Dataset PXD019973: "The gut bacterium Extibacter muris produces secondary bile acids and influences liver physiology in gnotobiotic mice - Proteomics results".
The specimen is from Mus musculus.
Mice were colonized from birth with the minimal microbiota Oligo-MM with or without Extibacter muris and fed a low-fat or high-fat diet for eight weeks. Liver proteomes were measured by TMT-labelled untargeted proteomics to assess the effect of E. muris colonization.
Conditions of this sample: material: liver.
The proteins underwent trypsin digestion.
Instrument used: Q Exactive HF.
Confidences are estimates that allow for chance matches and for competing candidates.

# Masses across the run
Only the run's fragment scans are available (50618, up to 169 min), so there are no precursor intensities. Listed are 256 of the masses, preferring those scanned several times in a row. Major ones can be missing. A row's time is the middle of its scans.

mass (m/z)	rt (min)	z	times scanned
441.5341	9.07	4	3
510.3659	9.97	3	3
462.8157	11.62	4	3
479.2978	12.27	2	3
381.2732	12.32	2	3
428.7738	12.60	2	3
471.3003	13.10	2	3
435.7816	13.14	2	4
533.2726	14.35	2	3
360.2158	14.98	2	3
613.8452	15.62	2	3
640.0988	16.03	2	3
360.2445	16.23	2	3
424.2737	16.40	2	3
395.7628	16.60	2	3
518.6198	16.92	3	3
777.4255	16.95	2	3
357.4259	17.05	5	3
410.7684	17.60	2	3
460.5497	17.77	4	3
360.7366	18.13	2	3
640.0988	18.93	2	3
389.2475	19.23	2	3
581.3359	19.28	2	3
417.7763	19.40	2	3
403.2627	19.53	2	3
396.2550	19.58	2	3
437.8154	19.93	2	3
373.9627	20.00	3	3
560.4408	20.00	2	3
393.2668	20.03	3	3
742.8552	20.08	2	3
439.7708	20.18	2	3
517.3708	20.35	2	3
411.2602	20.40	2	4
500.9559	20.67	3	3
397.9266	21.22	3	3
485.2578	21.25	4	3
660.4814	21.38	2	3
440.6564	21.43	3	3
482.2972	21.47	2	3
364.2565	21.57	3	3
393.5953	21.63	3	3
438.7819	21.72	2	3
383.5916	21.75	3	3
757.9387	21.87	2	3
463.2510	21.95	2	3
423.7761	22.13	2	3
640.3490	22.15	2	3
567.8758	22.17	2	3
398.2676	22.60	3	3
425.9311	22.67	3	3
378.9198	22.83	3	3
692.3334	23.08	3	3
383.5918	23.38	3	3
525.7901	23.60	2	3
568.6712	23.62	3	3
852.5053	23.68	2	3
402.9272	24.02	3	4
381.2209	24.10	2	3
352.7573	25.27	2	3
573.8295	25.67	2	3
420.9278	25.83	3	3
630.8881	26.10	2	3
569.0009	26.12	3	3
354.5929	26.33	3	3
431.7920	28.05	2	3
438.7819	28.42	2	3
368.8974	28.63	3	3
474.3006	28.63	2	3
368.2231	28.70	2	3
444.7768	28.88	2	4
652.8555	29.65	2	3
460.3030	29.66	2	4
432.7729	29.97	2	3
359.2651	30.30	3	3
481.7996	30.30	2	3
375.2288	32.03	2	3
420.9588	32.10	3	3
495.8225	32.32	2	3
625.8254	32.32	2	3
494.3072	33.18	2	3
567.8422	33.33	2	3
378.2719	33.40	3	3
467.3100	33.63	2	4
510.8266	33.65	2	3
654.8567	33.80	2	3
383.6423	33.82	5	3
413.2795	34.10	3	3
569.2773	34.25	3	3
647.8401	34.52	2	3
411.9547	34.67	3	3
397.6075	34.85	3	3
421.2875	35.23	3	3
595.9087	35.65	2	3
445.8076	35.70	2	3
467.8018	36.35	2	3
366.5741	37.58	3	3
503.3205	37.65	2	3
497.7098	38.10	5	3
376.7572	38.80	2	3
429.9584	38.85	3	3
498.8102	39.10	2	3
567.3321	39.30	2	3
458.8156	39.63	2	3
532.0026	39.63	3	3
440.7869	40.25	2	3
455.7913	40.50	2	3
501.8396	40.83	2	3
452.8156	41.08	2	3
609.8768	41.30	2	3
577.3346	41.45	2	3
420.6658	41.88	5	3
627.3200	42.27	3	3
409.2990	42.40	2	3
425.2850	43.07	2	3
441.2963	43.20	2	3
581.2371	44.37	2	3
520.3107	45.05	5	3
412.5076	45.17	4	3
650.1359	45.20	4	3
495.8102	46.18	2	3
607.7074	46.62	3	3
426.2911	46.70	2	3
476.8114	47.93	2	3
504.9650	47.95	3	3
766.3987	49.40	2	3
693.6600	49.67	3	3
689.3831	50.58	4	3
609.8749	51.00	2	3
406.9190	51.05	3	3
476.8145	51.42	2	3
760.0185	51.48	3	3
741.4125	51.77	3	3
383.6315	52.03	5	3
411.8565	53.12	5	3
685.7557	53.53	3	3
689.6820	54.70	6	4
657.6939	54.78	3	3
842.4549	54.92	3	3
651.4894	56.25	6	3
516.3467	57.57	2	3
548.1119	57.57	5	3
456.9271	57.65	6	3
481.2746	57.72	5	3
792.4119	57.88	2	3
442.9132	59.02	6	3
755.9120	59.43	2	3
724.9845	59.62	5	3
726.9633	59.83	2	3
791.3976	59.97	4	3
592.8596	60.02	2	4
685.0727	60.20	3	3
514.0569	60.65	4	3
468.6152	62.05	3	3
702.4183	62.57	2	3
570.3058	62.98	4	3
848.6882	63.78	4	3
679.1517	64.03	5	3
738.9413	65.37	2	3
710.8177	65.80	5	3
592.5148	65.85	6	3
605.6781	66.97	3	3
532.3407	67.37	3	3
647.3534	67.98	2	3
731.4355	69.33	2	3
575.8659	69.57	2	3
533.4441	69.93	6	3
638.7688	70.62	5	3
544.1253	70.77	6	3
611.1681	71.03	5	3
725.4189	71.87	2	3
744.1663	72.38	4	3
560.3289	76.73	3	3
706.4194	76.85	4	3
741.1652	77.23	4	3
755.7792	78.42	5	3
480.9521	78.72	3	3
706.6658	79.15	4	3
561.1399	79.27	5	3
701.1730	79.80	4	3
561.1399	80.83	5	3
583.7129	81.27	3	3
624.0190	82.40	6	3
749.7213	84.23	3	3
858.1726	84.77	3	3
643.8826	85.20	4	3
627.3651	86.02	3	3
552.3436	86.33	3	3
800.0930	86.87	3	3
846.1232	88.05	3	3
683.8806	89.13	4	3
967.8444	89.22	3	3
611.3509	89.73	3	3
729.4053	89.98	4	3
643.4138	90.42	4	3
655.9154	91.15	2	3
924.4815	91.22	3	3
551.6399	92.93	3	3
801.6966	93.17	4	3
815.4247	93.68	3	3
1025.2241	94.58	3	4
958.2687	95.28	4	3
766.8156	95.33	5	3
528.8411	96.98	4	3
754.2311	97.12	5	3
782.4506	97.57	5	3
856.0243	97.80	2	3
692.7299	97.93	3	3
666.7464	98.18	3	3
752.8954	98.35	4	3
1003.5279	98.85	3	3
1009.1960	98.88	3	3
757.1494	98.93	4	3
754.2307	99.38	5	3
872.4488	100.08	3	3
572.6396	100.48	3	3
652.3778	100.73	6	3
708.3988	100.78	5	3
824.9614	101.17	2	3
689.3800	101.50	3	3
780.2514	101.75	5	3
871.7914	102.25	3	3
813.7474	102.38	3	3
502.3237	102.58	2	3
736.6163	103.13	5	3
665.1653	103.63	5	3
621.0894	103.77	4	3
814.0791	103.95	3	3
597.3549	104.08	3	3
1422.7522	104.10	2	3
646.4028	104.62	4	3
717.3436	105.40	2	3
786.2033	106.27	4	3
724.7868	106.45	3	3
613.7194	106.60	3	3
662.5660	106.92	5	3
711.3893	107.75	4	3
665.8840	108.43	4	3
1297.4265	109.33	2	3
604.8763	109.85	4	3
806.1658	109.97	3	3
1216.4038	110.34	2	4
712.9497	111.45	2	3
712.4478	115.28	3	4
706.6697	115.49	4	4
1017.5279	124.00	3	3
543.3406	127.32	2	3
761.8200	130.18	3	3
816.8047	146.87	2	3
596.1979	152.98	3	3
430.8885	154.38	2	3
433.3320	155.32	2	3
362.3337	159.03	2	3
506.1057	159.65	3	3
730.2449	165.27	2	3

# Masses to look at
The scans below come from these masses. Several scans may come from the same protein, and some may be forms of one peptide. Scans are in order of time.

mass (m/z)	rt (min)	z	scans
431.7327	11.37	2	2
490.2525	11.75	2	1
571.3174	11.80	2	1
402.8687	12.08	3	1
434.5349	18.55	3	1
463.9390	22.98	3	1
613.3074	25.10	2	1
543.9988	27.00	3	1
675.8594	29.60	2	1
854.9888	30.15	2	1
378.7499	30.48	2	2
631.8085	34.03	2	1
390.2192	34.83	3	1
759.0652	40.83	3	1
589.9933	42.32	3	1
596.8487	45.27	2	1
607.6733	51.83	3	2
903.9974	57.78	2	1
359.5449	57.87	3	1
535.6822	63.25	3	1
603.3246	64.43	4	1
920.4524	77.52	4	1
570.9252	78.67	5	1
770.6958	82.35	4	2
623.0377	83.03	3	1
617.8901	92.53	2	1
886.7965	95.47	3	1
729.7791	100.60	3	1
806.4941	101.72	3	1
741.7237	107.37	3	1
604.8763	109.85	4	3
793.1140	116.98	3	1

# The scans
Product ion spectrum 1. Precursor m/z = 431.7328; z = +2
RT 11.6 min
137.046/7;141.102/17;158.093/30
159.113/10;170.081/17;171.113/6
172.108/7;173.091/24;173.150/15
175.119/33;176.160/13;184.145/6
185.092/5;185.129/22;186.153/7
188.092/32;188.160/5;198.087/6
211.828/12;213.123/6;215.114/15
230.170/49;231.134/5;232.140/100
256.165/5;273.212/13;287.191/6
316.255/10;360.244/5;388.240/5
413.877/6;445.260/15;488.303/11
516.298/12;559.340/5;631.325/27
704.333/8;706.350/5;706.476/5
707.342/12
Ions assigned: {"y1-NH3": 158.093, "y1": 175.119, "y2-NH3": 215.114, "intact tag": 230.170, "y2": 232.140, "b1": 287.191, "a2": 360.244, "b2": 388.240, "b3": 445.260, "a4": 488.303, "b4": 516.298, "b5": 631.325}
Sequence: [TMT6plex]-GTGADGR, very strong, 99%
Protein: ER membrane protein complex subunit 10 (Emc10, Q3TAS6)

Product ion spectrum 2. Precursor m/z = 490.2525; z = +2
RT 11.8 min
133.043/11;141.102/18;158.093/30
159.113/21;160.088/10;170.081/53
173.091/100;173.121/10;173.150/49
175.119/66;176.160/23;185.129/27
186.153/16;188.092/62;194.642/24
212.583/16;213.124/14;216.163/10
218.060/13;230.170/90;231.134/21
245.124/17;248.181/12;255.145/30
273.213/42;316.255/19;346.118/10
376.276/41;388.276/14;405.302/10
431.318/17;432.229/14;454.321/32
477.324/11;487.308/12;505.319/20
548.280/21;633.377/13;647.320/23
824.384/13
Ions assigned: {"y1-NH3": 158.093, "y1": 175.119, "intact tag": 230.170, "y2-NH3": 245.124, "b2": 432.229, "y6": 548.280, "b5": 647.320}
Sequence: [TMT6plex]-SDSAGASR, strong, 90%
Protein: Serine/threonine-protein phosphatase 4 regulatory subunit 2 (Ppp4r2, Q0VGB7)

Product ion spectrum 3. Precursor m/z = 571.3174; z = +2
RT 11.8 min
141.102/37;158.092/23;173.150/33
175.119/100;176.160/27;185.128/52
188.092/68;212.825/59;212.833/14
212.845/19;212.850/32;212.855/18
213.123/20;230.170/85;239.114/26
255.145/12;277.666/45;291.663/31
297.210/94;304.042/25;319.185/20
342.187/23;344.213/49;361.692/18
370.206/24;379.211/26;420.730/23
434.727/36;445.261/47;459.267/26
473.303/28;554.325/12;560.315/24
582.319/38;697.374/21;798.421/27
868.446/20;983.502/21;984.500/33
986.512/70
Ions assigned: {"y1-NH3": 158.092, "y1": 175.119, "intact tag": 230.170, "b4^2+": 342.187, "b1": 344.213, "b5-H2O^2+": 361.692, "b6^2+": 434.727, "b2": 445.261, "y4": 459.267, "a3": 554.325, "y5": 560.315, "b3": 582.319, "y6": 697.374, "y7": 798.421, "b6": 868.446}
Sequence: [TMT6plex]-NTHTGQVR, very strong, 99%
Protein: Pyrethroid hydrolase Ces2e (Ces2e, Q8BK48)

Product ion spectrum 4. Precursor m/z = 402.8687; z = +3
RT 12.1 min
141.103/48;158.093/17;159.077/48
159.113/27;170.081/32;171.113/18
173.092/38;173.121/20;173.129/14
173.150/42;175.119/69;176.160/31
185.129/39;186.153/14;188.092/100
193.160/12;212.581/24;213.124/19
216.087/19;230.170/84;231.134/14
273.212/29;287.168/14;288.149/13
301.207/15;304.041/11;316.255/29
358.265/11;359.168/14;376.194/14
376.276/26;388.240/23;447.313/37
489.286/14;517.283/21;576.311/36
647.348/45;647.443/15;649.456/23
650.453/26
Ions assigned: {"y1-NH3": 158.093, "y1": 175.119, "intact tag": 230.170, "a1": 273.212, "y4^2+": 288.149, "b1": 301.207, "b2": 388.240, "a3": 489.286, "b3": 517.283}
Sequence: [TMT6plex]-ASEDERDR, strong, 95%
Protein: Tropomyosin 1, alpha (Tpm1, F8WID5)

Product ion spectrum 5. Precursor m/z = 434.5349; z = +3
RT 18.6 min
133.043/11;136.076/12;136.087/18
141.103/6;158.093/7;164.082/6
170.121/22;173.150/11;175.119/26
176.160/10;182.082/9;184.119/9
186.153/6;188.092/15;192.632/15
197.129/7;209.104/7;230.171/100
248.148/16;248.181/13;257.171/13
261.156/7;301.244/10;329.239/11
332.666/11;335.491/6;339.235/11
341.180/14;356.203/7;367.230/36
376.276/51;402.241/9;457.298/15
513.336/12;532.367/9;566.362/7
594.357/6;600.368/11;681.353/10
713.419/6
Ions assigned: {"Imm-C(cam)": 133.043, "Imm-Y": 136.076, "y1": 182.082, "b1^2+": 184.119, "intact tag": 230.171, "b2^2+": 248.148, "b4-NH3^2+": 332.666, "a1": 339.235, "b4^2+": 341.180, "b1": 367.230, "b4": 681.353}
Sequence: [TMT6plex]-HQADAC[Carbamidomethyl]HAY, strong, 95%
Protein: Legumain (Lgmn, O89017)

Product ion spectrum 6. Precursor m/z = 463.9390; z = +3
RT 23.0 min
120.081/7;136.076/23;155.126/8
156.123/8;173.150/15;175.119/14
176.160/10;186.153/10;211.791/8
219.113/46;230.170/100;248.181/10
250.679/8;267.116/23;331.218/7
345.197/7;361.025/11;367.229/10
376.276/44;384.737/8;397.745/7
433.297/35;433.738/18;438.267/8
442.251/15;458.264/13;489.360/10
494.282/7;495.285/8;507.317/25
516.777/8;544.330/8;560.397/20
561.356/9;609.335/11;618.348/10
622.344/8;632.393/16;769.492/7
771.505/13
Ions assigned: {"intact tag": 230.170, "y1": 376.276, "b4^2+": 384.737, "b5-NH3^2+": 433.738, "b5^2+": 442.251, "precursor-NH3^3+": 458.264, "y2": 507.317, "y3": 622.344}
Sequence: [TMT6plex]-RRPEDMK[TMT6plex], strong, 95%
Protein: Oxygen-dependent coproporphyrinogen-III oxidase, mitochondrial (Cpox, P36552)

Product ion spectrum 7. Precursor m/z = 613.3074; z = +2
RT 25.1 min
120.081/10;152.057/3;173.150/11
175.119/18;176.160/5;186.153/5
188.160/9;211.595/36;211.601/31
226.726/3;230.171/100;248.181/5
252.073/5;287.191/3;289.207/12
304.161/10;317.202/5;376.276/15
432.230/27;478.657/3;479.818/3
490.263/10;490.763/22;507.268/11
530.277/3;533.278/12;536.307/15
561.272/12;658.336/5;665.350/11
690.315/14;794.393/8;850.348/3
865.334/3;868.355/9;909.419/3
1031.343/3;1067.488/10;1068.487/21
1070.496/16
Ions assigned: {"intact tag": 230.171, "b1": 287.191, "y1": 376.276, "y2": 536.307, "b4": 561.272, "y3": 665.350, "b5": 690.315, "b6": 850.348}
Sequence: [TMT6plex]-GC[Carbamidomethyl]GGEC[Carbamidomethyl]K[TMT6plex], weak, 40%
Protein: Cytochrome c oxidase assembly protein 19 (Cox19, A0A0G2JFK4), if the peptide is right

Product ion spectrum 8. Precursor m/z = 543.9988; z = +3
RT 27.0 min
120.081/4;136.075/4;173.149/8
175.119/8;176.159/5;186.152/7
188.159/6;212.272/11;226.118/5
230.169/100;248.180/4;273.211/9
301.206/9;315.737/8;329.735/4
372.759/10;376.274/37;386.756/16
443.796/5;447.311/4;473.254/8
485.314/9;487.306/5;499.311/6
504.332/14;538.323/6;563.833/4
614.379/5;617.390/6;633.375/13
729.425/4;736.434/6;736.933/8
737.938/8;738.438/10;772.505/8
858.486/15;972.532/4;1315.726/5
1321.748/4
Ions assigned: {"intact tag": 230.169, "a1": 273.211, "b1": 301.206, "b2^2+": 329.735, "y1": 376.274, "b3^2+": 386.756, "y2-NH3": 487.306, "b5^2+": 499.311, "y2": 504.332, "precursor-NH3^3+": 538.323, "b6^2+": 563.833, "y3": 633.375, "b3": 772.505, "y5": 858.486, "y6": 972.532}
Sequence: [TMT6plex]-AK[TMT6plex]NPQEQK[TMT6plex], very strong, 99%
Protein: ER membrane protein complex subunit 10 (Emc10, Q3TAS6)

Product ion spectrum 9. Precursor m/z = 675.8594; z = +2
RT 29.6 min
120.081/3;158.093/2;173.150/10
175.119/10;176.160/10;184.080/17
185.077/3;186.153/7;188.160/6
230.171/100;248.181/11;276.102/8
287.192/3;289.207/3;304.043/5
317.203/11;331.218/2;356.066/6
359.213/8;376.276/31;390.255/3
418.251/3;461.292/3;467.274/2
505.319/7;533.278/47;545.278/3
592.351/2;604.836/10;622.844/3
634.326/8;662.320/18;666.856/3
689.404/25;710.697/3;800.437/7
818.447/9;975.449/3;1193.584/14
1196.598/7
Ions assigned: {"intact tag": 230.171, "a1": 289.207, "b1": 317.203, "y1": 376.276, "a2": 390.255, "b2": 418.251, "y2": 505.319, "b3": 533.278, "y3": 592.351, "a4": 634.326, "b4": 662.320, "precursor-H2O^2+": 666.856, "y4": 689.404, "y5-H2O": 800.437, "y5": 818.447, "b7": 975.449}
Sequence: [TMT6plex]-STDEPSEK[TMT6plex], very strong, 99%
Protein: Fructose-1,6-bisphosphatase 1 (Fbp1, Q9QXD6)

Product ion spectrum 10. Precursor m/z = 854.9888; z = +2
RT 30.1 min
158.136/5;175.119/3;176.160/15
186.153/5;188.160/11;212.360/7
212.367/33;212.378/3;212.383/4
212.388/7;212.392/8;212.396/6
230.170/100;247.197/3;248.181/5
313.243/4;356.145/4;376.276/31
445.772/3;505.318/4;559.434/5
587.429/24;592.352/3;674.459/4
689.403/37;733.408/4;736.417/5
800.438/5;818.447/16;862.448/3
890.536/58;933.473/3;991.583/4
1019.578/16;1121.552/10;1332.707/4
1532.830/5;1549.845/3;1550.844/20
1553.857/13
Ions assigned: {"intact tag": 230.170, "y1": 376.276, "b4^2+": 445.772, "y2": 505.318, "a1": 559.434, "b1": 587.429, "y3": 592.352, "b2": 674.459, "y4": 689.403, "y5-H2O": 800.438, "y5": 818.447, "b4": 890.536, "y6": 933.473, "a5": 991.583, "b5": 1019.578, "y8": 1121.552, "b8": 1332.707}
Sequence: [TMT6plex]-K[TMT6plex]STDEPSEK[TMT6plex] with an M+1 precursor, very strong, 99%
Protein: Fructose-1,6-bisphosphatase 1 (Fbp1, Q9QXD6)

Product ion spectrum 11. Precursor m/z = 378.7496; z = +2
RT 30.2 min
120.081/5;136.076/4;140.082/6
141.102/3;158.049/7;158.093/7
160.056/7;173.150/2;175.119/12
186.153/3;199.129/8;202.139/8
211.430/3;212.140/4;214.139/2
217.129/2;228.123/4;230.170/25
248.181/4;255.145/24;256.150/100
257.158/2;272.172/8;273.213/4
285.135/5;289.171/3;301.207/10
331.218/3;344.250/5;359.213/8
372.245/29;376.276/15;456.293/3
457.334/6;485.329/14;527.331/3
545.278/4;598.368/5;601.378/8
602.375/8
Ions assigned: nothing assigned
Sequence: no confident match

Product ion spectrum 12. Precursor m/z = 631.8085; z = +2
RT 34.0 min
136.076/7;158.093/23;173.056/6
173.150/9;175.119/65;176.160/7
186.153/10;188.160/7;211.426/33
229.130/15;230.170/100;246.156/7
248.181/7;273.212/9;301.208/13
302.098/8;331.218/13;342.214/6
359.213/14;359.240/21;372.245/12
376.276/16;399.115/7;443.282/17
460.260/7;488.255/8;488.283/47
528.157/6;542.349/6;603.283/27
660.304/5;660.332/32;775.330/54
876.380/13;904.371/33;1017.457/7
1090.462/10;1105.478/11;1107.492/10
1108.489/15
Ions assigned: {"y1-NH3": 158.093, "internal DG": 173.056, "y1": 175.119, "y2-NH3": 229.130, "intact tag": 230.170, "y2": 246.156, "internal EDG": 302.098, "a1": 331.218, "y3-NH3": 342.214, "b1": 359.213, "y3": 359.240, "a2": 460.260, "b2": 488.255, "y4": 488.283, "b3": 603.283, "b4": 660.304, "y6": 660.332, "b5": 775.330, "a6": 876.380, "b6": 904.371, "b7": 1017.457}
Sequence: [TMT6plex]-EEDGDELAR, very strong, 99%
Protein: Oxygen-dependent coproporphyrinogen-III oxidase, mitochondrial (Cpox, P36552)

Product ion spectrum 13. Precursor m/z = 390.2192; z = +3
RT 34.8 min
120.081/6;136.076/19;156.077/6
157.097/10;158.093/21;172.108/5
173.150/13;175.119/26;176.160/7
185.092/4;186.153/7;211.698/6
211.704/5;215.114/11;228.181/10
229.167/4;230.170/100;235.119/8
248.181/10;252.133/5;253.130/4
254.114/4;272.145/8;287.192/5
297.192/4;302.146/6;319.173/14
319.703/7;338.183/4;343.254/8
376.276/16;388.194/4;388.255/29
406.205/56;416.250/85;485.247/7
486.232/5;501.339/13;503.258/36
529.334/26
Ions assigned: {"internal PS-CO": 157.097, "y1-NH3": 158.093, "y1": 175.119, "internal PS": 185.092, "y2-NH3": 215.114, "intact tag": 230.170, "internal HP": 235.119, "y5^2+": 252.133, "y3-NH3": 302.146, "y3": 319.173, "y4-H2O": 388.194, "a1": 388.255, "y4": 406.205, "b1": 416.250, "y5-H2O": 485.247, "y5-NH3": 486.232, "a2": 501.339, "y5": 503.258, "b2": 529.334}
Sequence: [TMT6plex]-WIHPSSGR, very strong, 99%
Protein: Adenylate kinase 4, mitochondrial (Ak4, Q9WUR9)

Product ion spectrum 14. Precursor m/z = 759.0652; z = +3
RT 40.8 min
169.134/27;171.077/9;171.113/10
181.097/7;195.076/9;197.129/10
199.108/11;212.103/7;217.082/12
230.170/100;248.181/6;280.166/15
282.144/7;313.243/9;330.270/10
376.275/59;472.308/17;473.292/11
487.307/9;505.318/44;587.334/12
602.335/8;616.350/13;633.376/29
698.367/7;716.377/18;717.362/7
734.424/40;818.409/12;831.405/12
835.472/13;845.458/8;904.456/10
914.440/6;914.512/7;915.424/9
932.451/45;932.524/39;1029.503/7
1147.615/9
Ions assigned: {"internal PV-CO": 169.134, "internal PT-CO": 171.113, "internal PT-H2O": 181.097, "internal PV": 197.129, "internal PT": 199.108, "internal NP": 212.103, "b2": 217.082, "intact tag": 230.170, "y1": 376.275, "internal K[TMT6plex]N": 472.308, "internal DK[TMT6plex]": 473.292, "y2-H2O": 487.307, "y2": 505.318, "internal DK[TMT6plex]N": 587.334, "internal EDK[TMT6plex]": 602.335, "y3-NH3": 616.350, "y3": 633.376, "internal EDK[TMT6plex]N": 716.377, "internal DEDK[TMT6plex]": 717.362, "y4": 734.424, "b5": 818.409, "y5": 835.472, "a6": 904.456, "b6-H2O": 914.440, "y6-H2O": 914.512, "b6-NH3": 915.424, "b6": 932.451, "y6": 932.524, "b7": 1029.503, "y8": 1147.615}
Sequence: TDEDK[TMT6plex]NPVTNPTTQEK[TMT6plex], very strong, 99%
Protein: Solute carrier organic anion transporter family member 1B2 (Slco1b2, Q9JJL3)

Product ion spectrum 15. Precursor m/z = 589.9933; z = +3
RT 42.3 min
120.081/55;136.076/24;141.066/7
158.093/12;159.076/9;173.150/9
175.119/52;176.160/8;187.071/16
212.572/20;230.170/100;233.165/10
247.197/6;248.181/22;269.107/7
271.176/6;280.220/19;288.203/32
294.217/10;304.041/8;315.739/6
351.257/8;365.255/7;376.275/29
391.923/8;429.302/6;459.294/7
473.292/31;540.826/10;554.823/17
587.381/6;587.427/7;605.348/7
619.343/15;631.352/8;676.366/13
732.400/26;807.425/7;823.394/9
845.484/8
Ions assigned: {"Imm-Y": 136.076, "y1-NH3": 158.093, "y1": 175.119, "intact tag": 230.170, "y2-NH3": 271.176, "y2": 288.203, "b1^2+": 294.217, "b3^2+": 365.255, "b5^2+": 473.292, "b6^2+": 554.823, "b1": 587.427, "b7^2+": 619.343, "b8^2+": 676.366, "y6": 823.394}
Sequence: [TMT6plex]-K[TMT6plex]AASEYENEIR, very strong, 99%
Protein: Sarcolemmal membrane-associated protein (Slmap, Q3URD3)

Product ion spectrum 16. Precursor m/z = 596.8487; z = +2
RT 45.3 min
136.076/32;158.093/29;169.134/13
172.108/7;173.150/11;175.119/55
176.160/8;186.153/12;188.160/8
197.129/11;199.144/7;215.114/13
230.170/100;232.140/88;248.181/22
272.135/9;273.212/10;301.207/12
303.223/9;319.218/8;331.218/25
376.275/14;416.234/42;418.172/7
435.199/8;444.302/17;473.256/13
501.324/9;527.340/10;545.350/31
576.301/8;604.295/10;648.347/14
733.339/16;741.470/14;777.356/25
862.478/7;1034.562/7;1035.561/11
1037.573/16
Ions assigned: {"Imm-Y": 136.076, "y1-NH3": 158.093, "y1": 175.119, "intact tag": 230.170, "y2-NH3": 272.135, "a1": 303.223, "b1": 331.218, "y3-NH3": 435.199, "b2": 444.302, "b3-H2O": 527.340, "b3": 545.350, "y5": 648.347, "b5": 741.470, "y7": 862.478}
Sequence: [TMT6plex]-TITPVYNR, very strong, 99%
Protein: Tight junction protein 1 (Tjp1, P39447)

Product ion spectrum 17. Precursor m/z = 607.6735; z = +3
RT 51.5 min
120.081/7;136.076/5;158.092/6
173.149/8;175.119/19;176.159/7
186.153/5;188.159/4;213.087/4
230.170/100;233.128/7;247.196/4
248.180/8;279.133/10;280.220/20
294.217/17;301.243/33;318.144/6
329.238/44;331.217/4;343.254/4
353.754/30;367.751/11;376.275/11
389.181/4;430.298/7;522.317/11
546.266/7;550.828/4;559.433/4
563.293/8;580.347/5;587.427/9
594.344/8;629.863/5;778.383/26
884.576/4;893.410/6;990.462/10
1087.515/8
Ions assigned: {"Imm-F": 120.081, "Imm-Y": 136.076, "y1-NH3": 158.092, "y1": 175.119, "intact tag": 230.170, "b1^2+": 294.217, "internal PYG": 318.144, "b2^2+": 367.751, "internal APYG": 389.181, "b5^2+": 522.317, "y5-NH3": 546.266, "b6^2+": 550.828, "a1": 559.433, "y5": 563.293, "b1": 587.427, "b7^2+": 594.344, "b8^2+": 629.863, "y8": 778.383, "y9": 893.410, "y10": 990.462, "y11": 1087.515}
Sequence: [TMT6plex]-K[TMT6plex]FPPDGSAPYGAR, very strong, 99%
Protein: Fructose-1,6-bisphosphatase 1 (Fbp1, Q9QXD6)

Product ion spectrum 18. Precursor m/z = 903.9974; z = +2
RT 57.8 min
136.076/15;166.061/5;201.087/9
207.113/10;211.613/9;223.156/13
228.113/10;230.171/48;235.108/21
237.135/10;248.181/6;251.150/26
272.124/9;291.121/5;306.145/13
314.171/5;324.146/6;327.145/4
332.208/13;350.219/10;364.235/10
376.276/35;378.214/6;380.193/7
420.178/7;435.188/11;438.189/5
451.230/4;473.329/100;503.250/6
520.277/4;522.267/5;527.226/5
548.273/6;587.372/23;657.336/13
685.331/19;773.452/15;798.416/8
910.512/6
Ions assigned: nothing assigned
Sequence: no reliable match

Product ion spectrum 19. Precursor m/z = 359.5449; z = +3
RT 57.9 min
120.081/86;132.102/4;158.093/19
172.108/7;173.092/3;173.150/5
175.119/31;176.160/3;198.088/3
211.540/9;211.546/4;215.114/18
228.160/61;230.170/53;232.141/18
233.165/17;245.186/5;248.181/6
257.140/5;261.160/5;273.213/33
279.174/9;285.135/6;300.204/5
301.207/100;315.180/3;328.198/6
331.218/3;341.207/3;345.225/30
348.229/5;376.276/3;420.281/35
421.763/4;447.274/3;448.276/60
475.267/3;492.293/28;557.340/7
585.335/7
Ions assigned: {"Imm-F": 120.081, "y1-NH3": 158.093, "y1": 175.119, "y2-NH3": 215.114, "intact tag": 230.170, "y2": 232.141, "internal FL-CO": 233.165, "internal FH-CO": 257.140, "internal FL": 261.160, "a1": 273.213, "internal FH": 285.135, "b1": 301.207, "y5^2+": 315.180, "y3-NH3": 328.198, "y3": 345.225, "a2": 420.281, "b2": 448.276, "y4-NH3": 475.267, "y4": 492.293, "a3": 557.340, "b3": 585.335}
Sequence: [TMT6plex]-AFHFLGR, very strong, 99%
Protein: Peroxisomal acyl-coenzyme A oxidase 1 (Acox1, Q9R0H0)

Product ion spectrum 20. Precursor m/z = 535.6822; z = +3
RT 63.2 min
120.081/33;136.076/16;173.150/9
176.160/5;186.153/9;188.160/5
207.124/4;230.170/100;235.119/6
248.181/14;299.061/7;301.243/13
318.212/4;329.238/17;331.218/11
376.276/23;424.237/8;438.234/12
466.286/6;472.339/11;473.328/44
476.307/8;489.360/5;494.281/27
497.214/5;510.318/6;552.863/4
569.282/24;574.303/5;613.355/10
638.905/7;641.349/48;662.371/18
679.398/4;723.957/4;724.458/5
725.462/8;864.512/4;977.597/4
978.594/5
Ions assigned: {"Imm-F": 120.081, "intact tag": 230.170, "a1": 301.243, "b1": 329.238, "y1": 376.276, "y4^2+": 472.339, "y2": 473.328, "b2": 476.307, "b5^2+": 510.318, "y7^2+": 638.905, "b4": 662.371}
Sequence: [TMT6plex]-VFADK[TMT6plex]LPK[TMT6plex], very strong, 99%
Protein: Peroxisomal acyl-coenzyme A oxidase 1 (Acox1, Q9R0H0)

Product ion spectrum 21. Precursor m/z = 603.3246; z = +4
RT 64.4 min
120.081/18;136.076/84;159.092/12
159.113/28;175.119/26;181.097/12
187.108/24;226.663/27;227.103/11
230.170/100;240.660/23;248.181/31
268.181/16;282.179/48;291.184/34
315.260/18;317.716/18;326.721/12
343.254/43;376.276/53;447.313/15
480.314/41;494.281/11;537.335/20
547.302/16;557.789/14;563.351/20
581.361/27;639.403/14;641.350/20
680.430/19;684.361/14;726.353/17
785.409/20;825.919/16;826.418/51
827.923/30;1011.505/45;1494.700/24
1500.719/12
Ions assigned: {"Imm-Y": 136.076, "internal SV-CO": 159.113, "y1": 175.119, "internal SV": 187.108, "internal PE": 227.103, "intact tag": 230.170, "b2^2+": 240.660, "b3-H2O^2+": 282.179, "b3^2+": 291.184, "a1": 315.260, "b1": 343.254, "b2": 480.314, "y4": 547.302, "b3-H2O": 563.351, "b3": 581.361, "b4": 680.430, "y5": 684.361, "y6": 785.409, "y8": 1011.505}
Sequence: [TMT6plex]-LHTVYQSVELPETHQMLR, very strong, 99%
Protein: Short-chain specific acyl-CoA dehydrogenase, mitochondrial (Acads, Q07417)

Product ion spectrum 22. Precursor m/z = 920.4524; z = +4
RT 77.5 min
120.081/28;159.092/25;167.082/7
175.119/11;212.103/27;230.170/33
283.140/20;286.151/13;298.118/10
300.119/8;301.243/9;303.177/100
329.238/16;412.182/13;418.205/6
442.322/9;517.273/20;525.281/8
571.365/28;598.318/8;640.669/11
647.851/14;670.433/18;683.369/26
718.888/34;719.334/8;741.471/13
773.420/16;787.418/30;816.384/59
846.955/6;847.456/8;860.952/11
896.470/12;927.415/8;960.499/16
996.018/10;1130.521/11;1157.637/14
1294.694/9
Ions assigned: {"Imm-F": 120.081, "Imm-W": 159.092, "y1": 175.119, "internal PN": 212.103, "intact tag": 230.170, "internal PNA": 283.140, "y2-NH3": 286.151, "internal PSD": 300.119, "a1": 301.243, "y2": 303.177, "b1": 329.238, "internal PNAE": 412.182, "y3": 418.205, "b2": 442.322, "y4": 517.273, "b14^3+": 525.281, "b3": 571.365, "b17^3+": 640.669, "b11^2+": 647.851, "b4": 670.433, "b12^2+": 683.369, "b13^2+": 718.888, "y6": 719.334, "b5": 741.471, "b14^2+": 787.418, "y7": 816.384, "b15^2+": 860.952, "b16^2+": 896.470, "y8-NH3": 927.415, "b17^2+": 960.499, "b18^2+": 996.018, "y9": 1130.521, "b10": 1157.637, "b11": 1294.694}
Sequence: [TMT6plex]-VLEVASGSGQHAAHFAQAFPNAEWQPSDVDQR, very strong, 99%
Protein: Methyltransferase-like 26 (Mettl26, Q9DCS2)

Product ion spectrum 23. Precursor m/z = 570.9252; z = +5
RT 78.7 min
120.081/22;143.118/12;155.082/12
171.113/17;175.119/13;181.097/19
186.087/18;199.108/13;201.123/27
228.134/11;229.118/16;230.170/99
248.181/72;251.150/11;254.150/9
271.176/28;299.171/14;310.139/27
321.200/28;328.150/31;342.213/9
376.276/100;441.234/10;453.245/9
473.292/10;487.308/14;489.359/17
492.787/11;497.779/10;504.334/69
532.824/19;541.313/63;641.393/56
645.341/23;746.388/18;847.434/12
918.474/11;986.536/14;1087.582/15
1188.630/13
Ions assigned: {"b3": 186.087, "internal GGL": 228.134, "intact tag": 230.170, "a4": 271.176, "b4": 299.171, "internal PTE-H2O": 310.139, "y3^2+": 321.200, "internal PTE": 328.150, "y1": 376.276, "internal PTEI": 441.234, "b6-H2O": 453.245, "y2-NH3": 487.308, "y6^2+": 492.787, "y2": 504.334, "y7^2+": 541.313, "y3": 641.393, "internal GDK[TMT6plex]D": 645.341}
Sequence: AGGLATTGDK[TMT6plex]DILDIVPTEIHQK[TMT6plex], strong, 90%
Protein: Fructose-1,6-bisphosphatase 1 (Fbp1, Q9QXD6)

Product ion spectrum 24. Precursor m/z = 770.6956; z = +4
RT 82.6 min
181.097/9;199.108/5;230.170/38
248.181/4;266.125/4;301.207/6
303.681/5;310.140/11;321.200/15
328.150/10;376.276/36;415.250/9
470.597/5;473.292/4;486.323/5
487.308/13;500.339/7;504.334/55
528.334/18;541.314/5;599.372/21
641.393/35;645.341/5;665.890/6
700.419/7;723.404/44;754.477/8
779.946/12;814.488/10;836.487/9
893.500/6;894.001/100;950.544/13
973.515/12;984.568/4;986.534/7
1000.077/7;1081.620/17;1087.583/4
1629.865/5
Against scan 23, this peptide measures about 229.16 Da heavier. Shared peaks include that scan's y1, y2, y3, y3^2+ and y7^2+. Moved by the same mass: scan 23's b3 to 415.250, b4 to 528.334.
Ions assigned: {"internal PT-H2O": 181.097, "internal PT": 199.108, "intact tag": 230.170, "internal HQ": 266.125, "b1": 301.207, "internal PTE-H2O": 310.140, "y3^2+": 321.200, "internal PTE": 328.150, "y1": 376.276, "b3": 415.250, "internal DK[TMT6plex]": 473.292, "y2-H2O": 486.323, "y2-NH3": 487.308, "a4": 500.339, "y2": 504.334, "b4": 528.334, "y7^2+": 541.314, "b5": 599.372, "y3": 641.393, "internal GDK[TMT6plex]D": 645.341, "b10^2+": 665.890, "b6": 700.419, "b11^2+": 723.404, "y4": 754.477, "b12^2+": 779.946, "b13^2+": 836.487, "b14^2+": 894.001, "b15^2+": 950.544, "b9": 973.515, "y6": 984.568, "b16^2+": 1000.077, "y7": 1081.620}
Sequence: [TMT6plex]-AGGLATTGDK[TMT6plex]DILDIVPTEIHQK[TMT6plex], very strong, 99%
Protein: Fructose-1,6-bisphosphatase 1 (Fbp1, Q9QXD6)

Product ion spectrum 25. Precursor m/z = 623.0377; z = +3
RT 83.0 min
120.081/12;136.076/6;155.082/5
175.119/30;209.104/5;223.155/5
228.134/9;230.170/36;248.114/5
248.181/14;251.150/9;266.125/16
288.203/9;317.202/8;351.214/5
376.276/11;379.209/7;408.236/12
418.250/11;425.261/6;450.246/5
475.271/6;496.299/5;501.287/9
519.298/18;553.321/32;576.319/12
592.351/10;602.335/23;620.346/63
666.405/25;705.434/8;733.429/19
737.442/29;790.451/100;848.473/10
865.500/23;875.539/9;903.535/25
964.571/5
Ions assigned: {"y1": 175.119, "internal AH": 209.104, "internal HL-CO": 223.155, "internal VQ": 228.134, "intact tag": 230.170, "internal HL": 251.150, "internal GAH": 266.125, "y2": 288.203, "b1": 317.202, "internal LGAH": 379.209, "y3-NH3": 408.236, "b2": 418.250, "y3": 425.261, "y4": 496.299, "b3-H2O": 501.287, "b3": 519.298, "y5": 553.321, "a4": 592.351, "b4-H2O": 602.335, "b4": 620.346, "y6": 666.405, "a5": 705.434, "b5": 733.429, "y7": 737.442, "b6": 790.451, "y8-NH3": 848.473, "y8": 865.500, "a7": 875.539, "b7": 903.535, "y9": 964.571}
Sequence: [TMT6plex]-STTTIGLVQALGAHLR, very strong, 99%
Protein: C-1-tetrahydrofolate synthase, cytoplasmic (Mthfd1, Q922D8)

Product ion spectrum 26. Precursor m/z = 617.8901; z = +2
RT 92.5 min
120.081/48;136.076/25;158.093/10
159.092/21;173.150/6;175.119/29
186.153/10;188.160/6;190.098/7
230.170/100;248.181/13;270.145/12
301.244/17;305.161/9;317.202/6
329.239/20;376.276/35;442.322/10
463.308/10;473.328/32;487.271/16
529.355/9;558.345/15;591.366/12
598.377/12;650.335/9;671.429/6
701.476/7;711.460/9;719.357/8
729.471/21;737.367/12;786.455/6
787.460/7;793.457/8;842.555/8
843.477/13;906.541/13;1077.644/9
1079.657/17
Ions assigned: {"Imm-F": 120.081, "y1-NH3": 158.093, "y1": 175.119, "intact tag": 230.170, "a1": 301.244, "y2-NH3": 305.161, "b1": 329.239, "b2": 442.322, "b3": 529.355, "b4-H2O": 598.377, "a5": 701.476, "b5-H2O": 711.460, "b5": 729.471, "y7": 793.457, "b6": 842.555, "y8": 906.541}
Sequence: [TMT6plex]-VISSILAFR, very strong, 99%
Protein: Aminoacylase-1 (Acy1, Q99JW2)

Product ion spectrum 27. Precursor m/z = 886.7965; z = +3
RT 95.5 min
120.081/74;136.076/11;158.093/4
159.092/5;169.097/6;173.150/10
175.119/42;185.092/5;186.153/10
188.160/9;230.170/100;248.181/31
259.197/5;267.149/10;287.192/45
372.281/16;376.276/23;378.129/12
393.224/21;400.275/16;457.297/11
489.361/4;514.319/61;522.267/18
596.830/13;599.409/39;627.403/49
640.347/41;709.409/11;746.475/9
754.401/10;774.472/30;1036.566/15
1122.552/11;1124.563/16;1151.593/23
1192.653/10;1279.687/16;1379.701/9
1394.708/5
Ions assigned: {"Imm-F": 120.081, "y1-NH3": 158.093, "y1": 175.119, "internal SP": 185.092, "intact tag": 230.170, "a1": 259.197, "b1": 287.192, "a2": 372.281, "internal FDD": 378.129, "y3": 393.224, "b2": 400.275, "b3": 457.297, "b4": 514.319, "y4": 522.267, "y8^2+": 596.830, "a5": 599.409, "b5": 627.403, "y9^2+": 640.347, "a6": 746.475, "y11^2+": 754.401, "b6": 774.472, "b8": 1036.566, "b9": 1151.593, "y8": 1192.653, "y9": 1279.687, "b11": 1379.701, "y10": 1394.708}
Sequence: [TMT6plex]-GIGGIFFDDLDSPSK[TMT6plex]EEAFR, very strong, 99%
Protein: Oxygen-dependent coproporphyrinogen-III oxidase, mitochondrial (Cpox, P36552)

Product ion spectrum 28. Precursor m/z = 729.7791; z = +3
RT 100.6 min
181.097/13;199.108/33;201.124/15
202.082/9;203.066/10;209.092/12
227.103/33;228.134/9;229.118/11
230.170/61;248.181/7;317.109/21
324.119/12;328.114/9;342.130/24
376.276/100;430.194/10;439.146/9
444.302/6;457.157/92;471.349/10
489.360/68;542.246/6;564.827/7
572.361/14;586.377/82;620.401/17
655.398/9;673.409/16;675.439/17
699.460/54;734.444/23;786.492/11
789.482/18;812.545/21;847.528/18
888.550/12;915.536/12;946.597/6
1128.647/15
Ions assigned: {"internal LS": 201.124, "internal SN": 202.082, "internal IN": 228.134, "internal LD": 229.118, "intact tag": 230.170, "internal SND": 317.109, "y1": 376.276, "internal LSND": 430.194, "b2": 471.349, "y2": 489.360, "b8^2+": 564.827, "b3": 586.377, "y3": 620.401, "b4": 699.460, "y4": 734.444, "b5": 812.545, "y5": 847.528, "y14^2+": 915.536, "y6": 946.597, "b8": 1128.647}
Sequence: K[TMT6plex]LDILSNDLVINMLK[TMT6plex], strong, 95%
Protein: Fructose-1,6-bisphosphatase 1 (Fbp1, Q9QXD6)

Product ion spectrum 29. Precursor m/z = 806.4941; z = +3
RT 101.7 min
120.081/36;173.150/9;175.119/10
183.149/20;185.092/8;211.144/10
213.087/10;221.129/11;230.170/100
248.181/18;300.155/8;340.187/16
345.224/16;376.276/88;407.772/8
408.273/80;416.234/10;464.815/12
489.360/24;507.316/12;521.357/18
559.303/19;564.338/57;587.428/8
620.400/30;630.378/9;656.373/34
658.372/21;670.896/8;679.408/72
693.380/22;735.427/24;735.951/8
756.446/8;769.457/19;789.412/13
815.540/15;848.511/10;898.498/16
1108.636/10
Relative to scan 28, this peptide measures about 230.14 Da heavier. Recurring here: scan 28's y1, y2 and y3.
Ions assigned: {"intact tag": 230.170, "y1": 376.276, "b3^2+": 408.273, "b4^2+": 464.815, "y2": 489.360, "b5^2+": 521.357, "b1": 587.428, "y3": 620.400, "b8-NH3^2+": 670.896, "b8^2+": 679.408, "y4": 735.427, "b9^2+": 735.951, "b3": 815.540, "y5": 848.511}
Sequence: [TMT6plex]-K[TMT6plex]LDILSNDLVIN[Deamidated]MLK[TMT6plex], very strong, 99%
Protein: Fructose-1,6-bisphosphatase 1 (Fbp1, Q9QXD6)

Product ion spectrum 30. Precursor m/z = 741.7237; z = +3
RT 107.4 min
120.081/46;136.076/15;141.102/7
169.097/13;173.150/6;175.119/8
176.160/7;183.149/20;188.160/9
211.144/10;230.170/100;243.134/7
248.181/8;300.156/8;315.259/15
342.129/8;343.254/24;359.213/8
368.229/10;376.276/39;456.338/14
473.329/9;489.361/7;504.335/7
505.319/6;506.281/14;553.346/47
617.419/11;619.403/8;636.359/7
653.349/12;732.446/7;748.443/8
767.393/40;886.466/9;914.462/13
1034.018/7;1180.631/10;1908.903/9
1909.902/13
Ions assigned: {"Imm-Y": 136.076, "intact tag": 230.170, "a1": 315.259, "b1": 343.254, "y4-H2O^2+": 359.213, "y1": 376.276, "b2": 456.338, "y2": 505.319, "b3": 619.403, "y3": 636.359}
Sequence: [TMT6plex]-LLYEC[Carbamidomethyl]NPIAYVMEK[TMT6plex] and a sodium ion in place of a proton (+21.982 Da), position not fixed by the fragments, weak, 40%
Protein: Fructose-1,6-bisphosphatase 1 (Fbp1, Q9QXD6), if the peptide is right

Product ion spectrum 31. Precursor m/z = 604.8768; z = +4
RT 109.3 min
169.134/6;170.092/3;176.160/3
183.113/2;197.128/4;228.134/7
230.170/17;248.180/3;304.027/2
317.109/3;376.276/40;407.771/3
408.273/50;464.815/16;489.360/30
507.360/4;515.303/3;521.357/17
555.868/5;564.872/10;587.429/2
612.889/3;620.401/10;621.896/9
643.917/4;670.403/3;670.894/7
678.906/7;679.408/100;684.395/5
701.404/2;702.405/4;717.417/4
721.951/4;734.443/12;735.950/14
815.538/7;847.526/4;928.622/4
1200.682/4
Compared with scan 28, this peptide measures about 229.16 Da heavier. Shared peaks include scan 28's y1, y2, y3, y4 and y5. Moved by the same mass, divided by the ion's charge: that scan's b3 to 815.538, b4 to 928.622, b8^2+ to 679.408.
Ions assigned: {"internal IN": 228.134, "intact tag": 230.170, "internal SND": 317.109, "y1": 376.276, "b3^2+": 408.273, "b4^2+": 464.815, "y2": 489.360, "b5^2+": 521.357, "b6-H2O^2+": 555.868, "b6^2+": 564.872, "b1": 587.429, "b7-H2O^2+": 612.889, "y3": 620.401, "b7^2+": 621.896, "b8-H2O^2+": 670.403, "b8-NH3^2+": 670.894, "b8^2+": 679.408, "y4-NH3": 717.417, "y4": 734.443, "b9^2+": 735.950, "b3": 815.538, "y5": 847.526, "b4": 928.622}
Sequence: [TMT6plex]-K[TMT6plex]LDILSNDLVINMLK[TMT6plex], very strong, 99%
Protein: Fructose-1,6-bisphosphatase 1 (Fbp1, Q9QXD6)

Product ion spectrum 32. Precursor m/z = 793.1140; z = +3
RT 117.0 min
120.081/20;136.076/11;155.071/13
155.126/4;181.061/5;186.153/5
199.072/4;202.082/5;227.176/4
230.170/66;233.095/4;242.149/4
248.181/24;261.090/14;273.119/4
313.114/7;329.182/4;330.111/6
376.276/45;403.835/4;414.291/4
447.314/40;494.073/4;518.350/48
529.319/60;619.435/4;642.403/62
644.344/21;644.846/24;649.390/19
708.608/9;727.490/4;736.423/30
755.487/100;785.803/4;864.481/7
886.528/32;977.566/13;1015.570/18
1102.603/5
Ions assigned: {"internal SN": 202.082, "internal LL": 227.176, "intact tag": 230.170, "internal ME-CO": 233.095, "internal IQ": 242.149, "internal ME": 261.090, "internal SNA": 273.119, "internal IQS": 329.182, "y1": 376.276, "b2": 414.291, "y2": 447.314, "y3": 518.350, "b3": 529.319, "b4": 642.403, "y4": 649.390, "a5": 727.490, "y5": 736.423, "b5": 755.487, "y6": 864.481, "b6": 886.528, "y7": 977.566, "b7": 1015.570, "b8": 1102.603}
Sequence: [TMT6plex]-ALDLLMESNAIIQSMAAK[TMT6plex], very strong, 99%
Protein: 2-amino-3-ketobutyrate coenzyme A ligase, mitochondrial (Gcat, O88986)

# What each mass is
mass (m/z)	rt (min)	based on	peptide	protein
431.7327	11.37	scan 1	[TMT6plex]-GTGADGR	Emc10
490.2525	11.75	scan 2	[TMT6plex]-SDSAGASR	Ppp4r2
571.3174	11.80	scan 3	[TMT6plex]-NTHTGQVR	Ces2e
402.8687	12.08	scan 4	[TMT6plex]-ASEDERDR	Tpm1
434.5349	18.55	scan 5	[TMT6plex]-HQADAC[Carbamidomethyl]HAY	Lgmn
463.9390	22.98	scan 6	[TMT6plex]-RRPEDMK[TMT6plex]	Cpox
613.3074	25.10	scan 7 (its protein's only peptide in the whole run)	[TMT6plex]-GC[Carbamidomethyl]GGEC[Carbamidomethyl]K[TMT6plex] (only a guess)	Cox19, if the peptide is right (rests on one peptide)
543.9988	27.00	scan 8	[TMT6plex]-AK[TMT6plex]NPQEQK[TMT6plex]	Emc10
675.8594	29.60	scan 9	[TMT6plex]-STDEPSEK[TMT6plex]	Fbp1
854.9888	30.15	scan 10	[TMT6plex]-K[TMT6plex]STDEPSEK[TMT6plex] with an M+1 precursor	Fbp1
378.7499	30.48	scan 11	unassigned	-
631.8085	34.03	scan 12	[TMT6plex]-EEDGDELAR	Cpox
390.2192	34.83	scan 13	[TMT6plex]-WIHPSSGR	Ak4
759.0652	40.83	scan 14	TDEDK[TMT6plex]NPVTNPTTQEK[TMT6plex]	Slco1b2
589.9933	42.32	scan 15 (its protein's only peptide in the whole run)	[TMT6plex]-K[TMT6plex]AASEYENEIR	Slmap (rests on one peptide)
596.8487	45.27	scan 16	[TMT6plex]-TITPVYNR	Tjp1
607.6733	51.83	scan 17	[TMT6plex]-K[TMT6plex]FPPDGSAPYGAR	Fbp1
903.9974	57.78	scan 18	unassigned	-
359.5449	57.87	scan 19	[TMT6plex]-AFHFLGR	Acox1
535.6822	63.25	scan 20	[TMT6plex]-VFADK[TMT6plex]LPK[TMT6plex]	Acox1
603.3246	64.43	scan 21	[TMT6plex]-LHTVYQSVELPETHQMLR	Acads
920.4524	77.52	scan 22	[TMT6plex]-VLEVASGSGQHAAHFAQAFPNAEWQPSDVDQR	Mettl26
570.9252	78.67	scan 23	AGGLATTGDK[TMT6plex]DILDIVPTEIHQK[TMT6plex]	Fbp1
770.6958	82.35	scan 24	[TMT6plex]-AGGLATTGDK[TMT6plex]DILDIVPTEIHQK[TMT6plex]	Fbp1
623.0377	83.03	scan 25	[TMT6plex]-STTTIGLVQALGAHLR	Mthfd1
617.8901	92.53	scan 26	[TMT6plex]-VISSILAFR	Acy1
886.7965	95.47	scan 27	[TMT6plex]-GIGGIFFDDLDSPSK[TMT6plex]EEAFR	Cpox
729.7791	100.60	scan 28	K[TMT6plex]LDILSNDLVINMLK[TMT6plex]	Fbp1
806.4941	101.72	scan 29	[TMT6plex]-K[TMT6plex]LDILSNDLVIN[Deamidated]MLK[TMT6plex]	Fbp1
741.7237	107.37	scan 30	[TMT6plex]-LLYEC[Carbamidomethyl]NPIAYVMEK[TMT6plex] with a sodium ion in place of a proton (+21.982 Da); the site is not settled (only a guess)	Fbp1, if the peptide is right
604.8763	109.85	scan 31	[TMT6plex]-K[TMT6plex]LDILSNDLVINMLK[TMT6plex]	Fbp1
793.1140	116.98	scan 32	[TMT6plex]-ALDLLMESNAIIQSMAAK[TMT6plex]	Gcat

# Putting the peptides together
- Scans 1 and 8: 2 peptides of ER membrane protein complex subunit 10 (Emc10, Q3TAS6). These scans cover residues 38-44 and 213-220 of its 258 residues.
- Scans 6, 12 and 27: 3 peptides of Oxygen-dependent coproporphyrinogen-III oxidase, mitochondrial (Cpox, P36552). These scans cover residues 106-114, 132-138 and 322-341 of its 443 residues.
- Scans 9, 10, 17, 23, 24, 28, 29 and 31: 5 peptides of Fructose-1,6-bisphosphatase 1 (Fbp1, Q9QXD6). These scans cover residues 73-87, 143-151, 232-244 and 292-314 of its 338 residues. Scan 30 may belong here too.
- Scans 19 and 20: 2 peptides of Peroxisomal acyl-coenzyme A oxidase 1 (Acox1, Q9R0H0). These scans cover residues 340-346 and 538-545 of its 661 residues.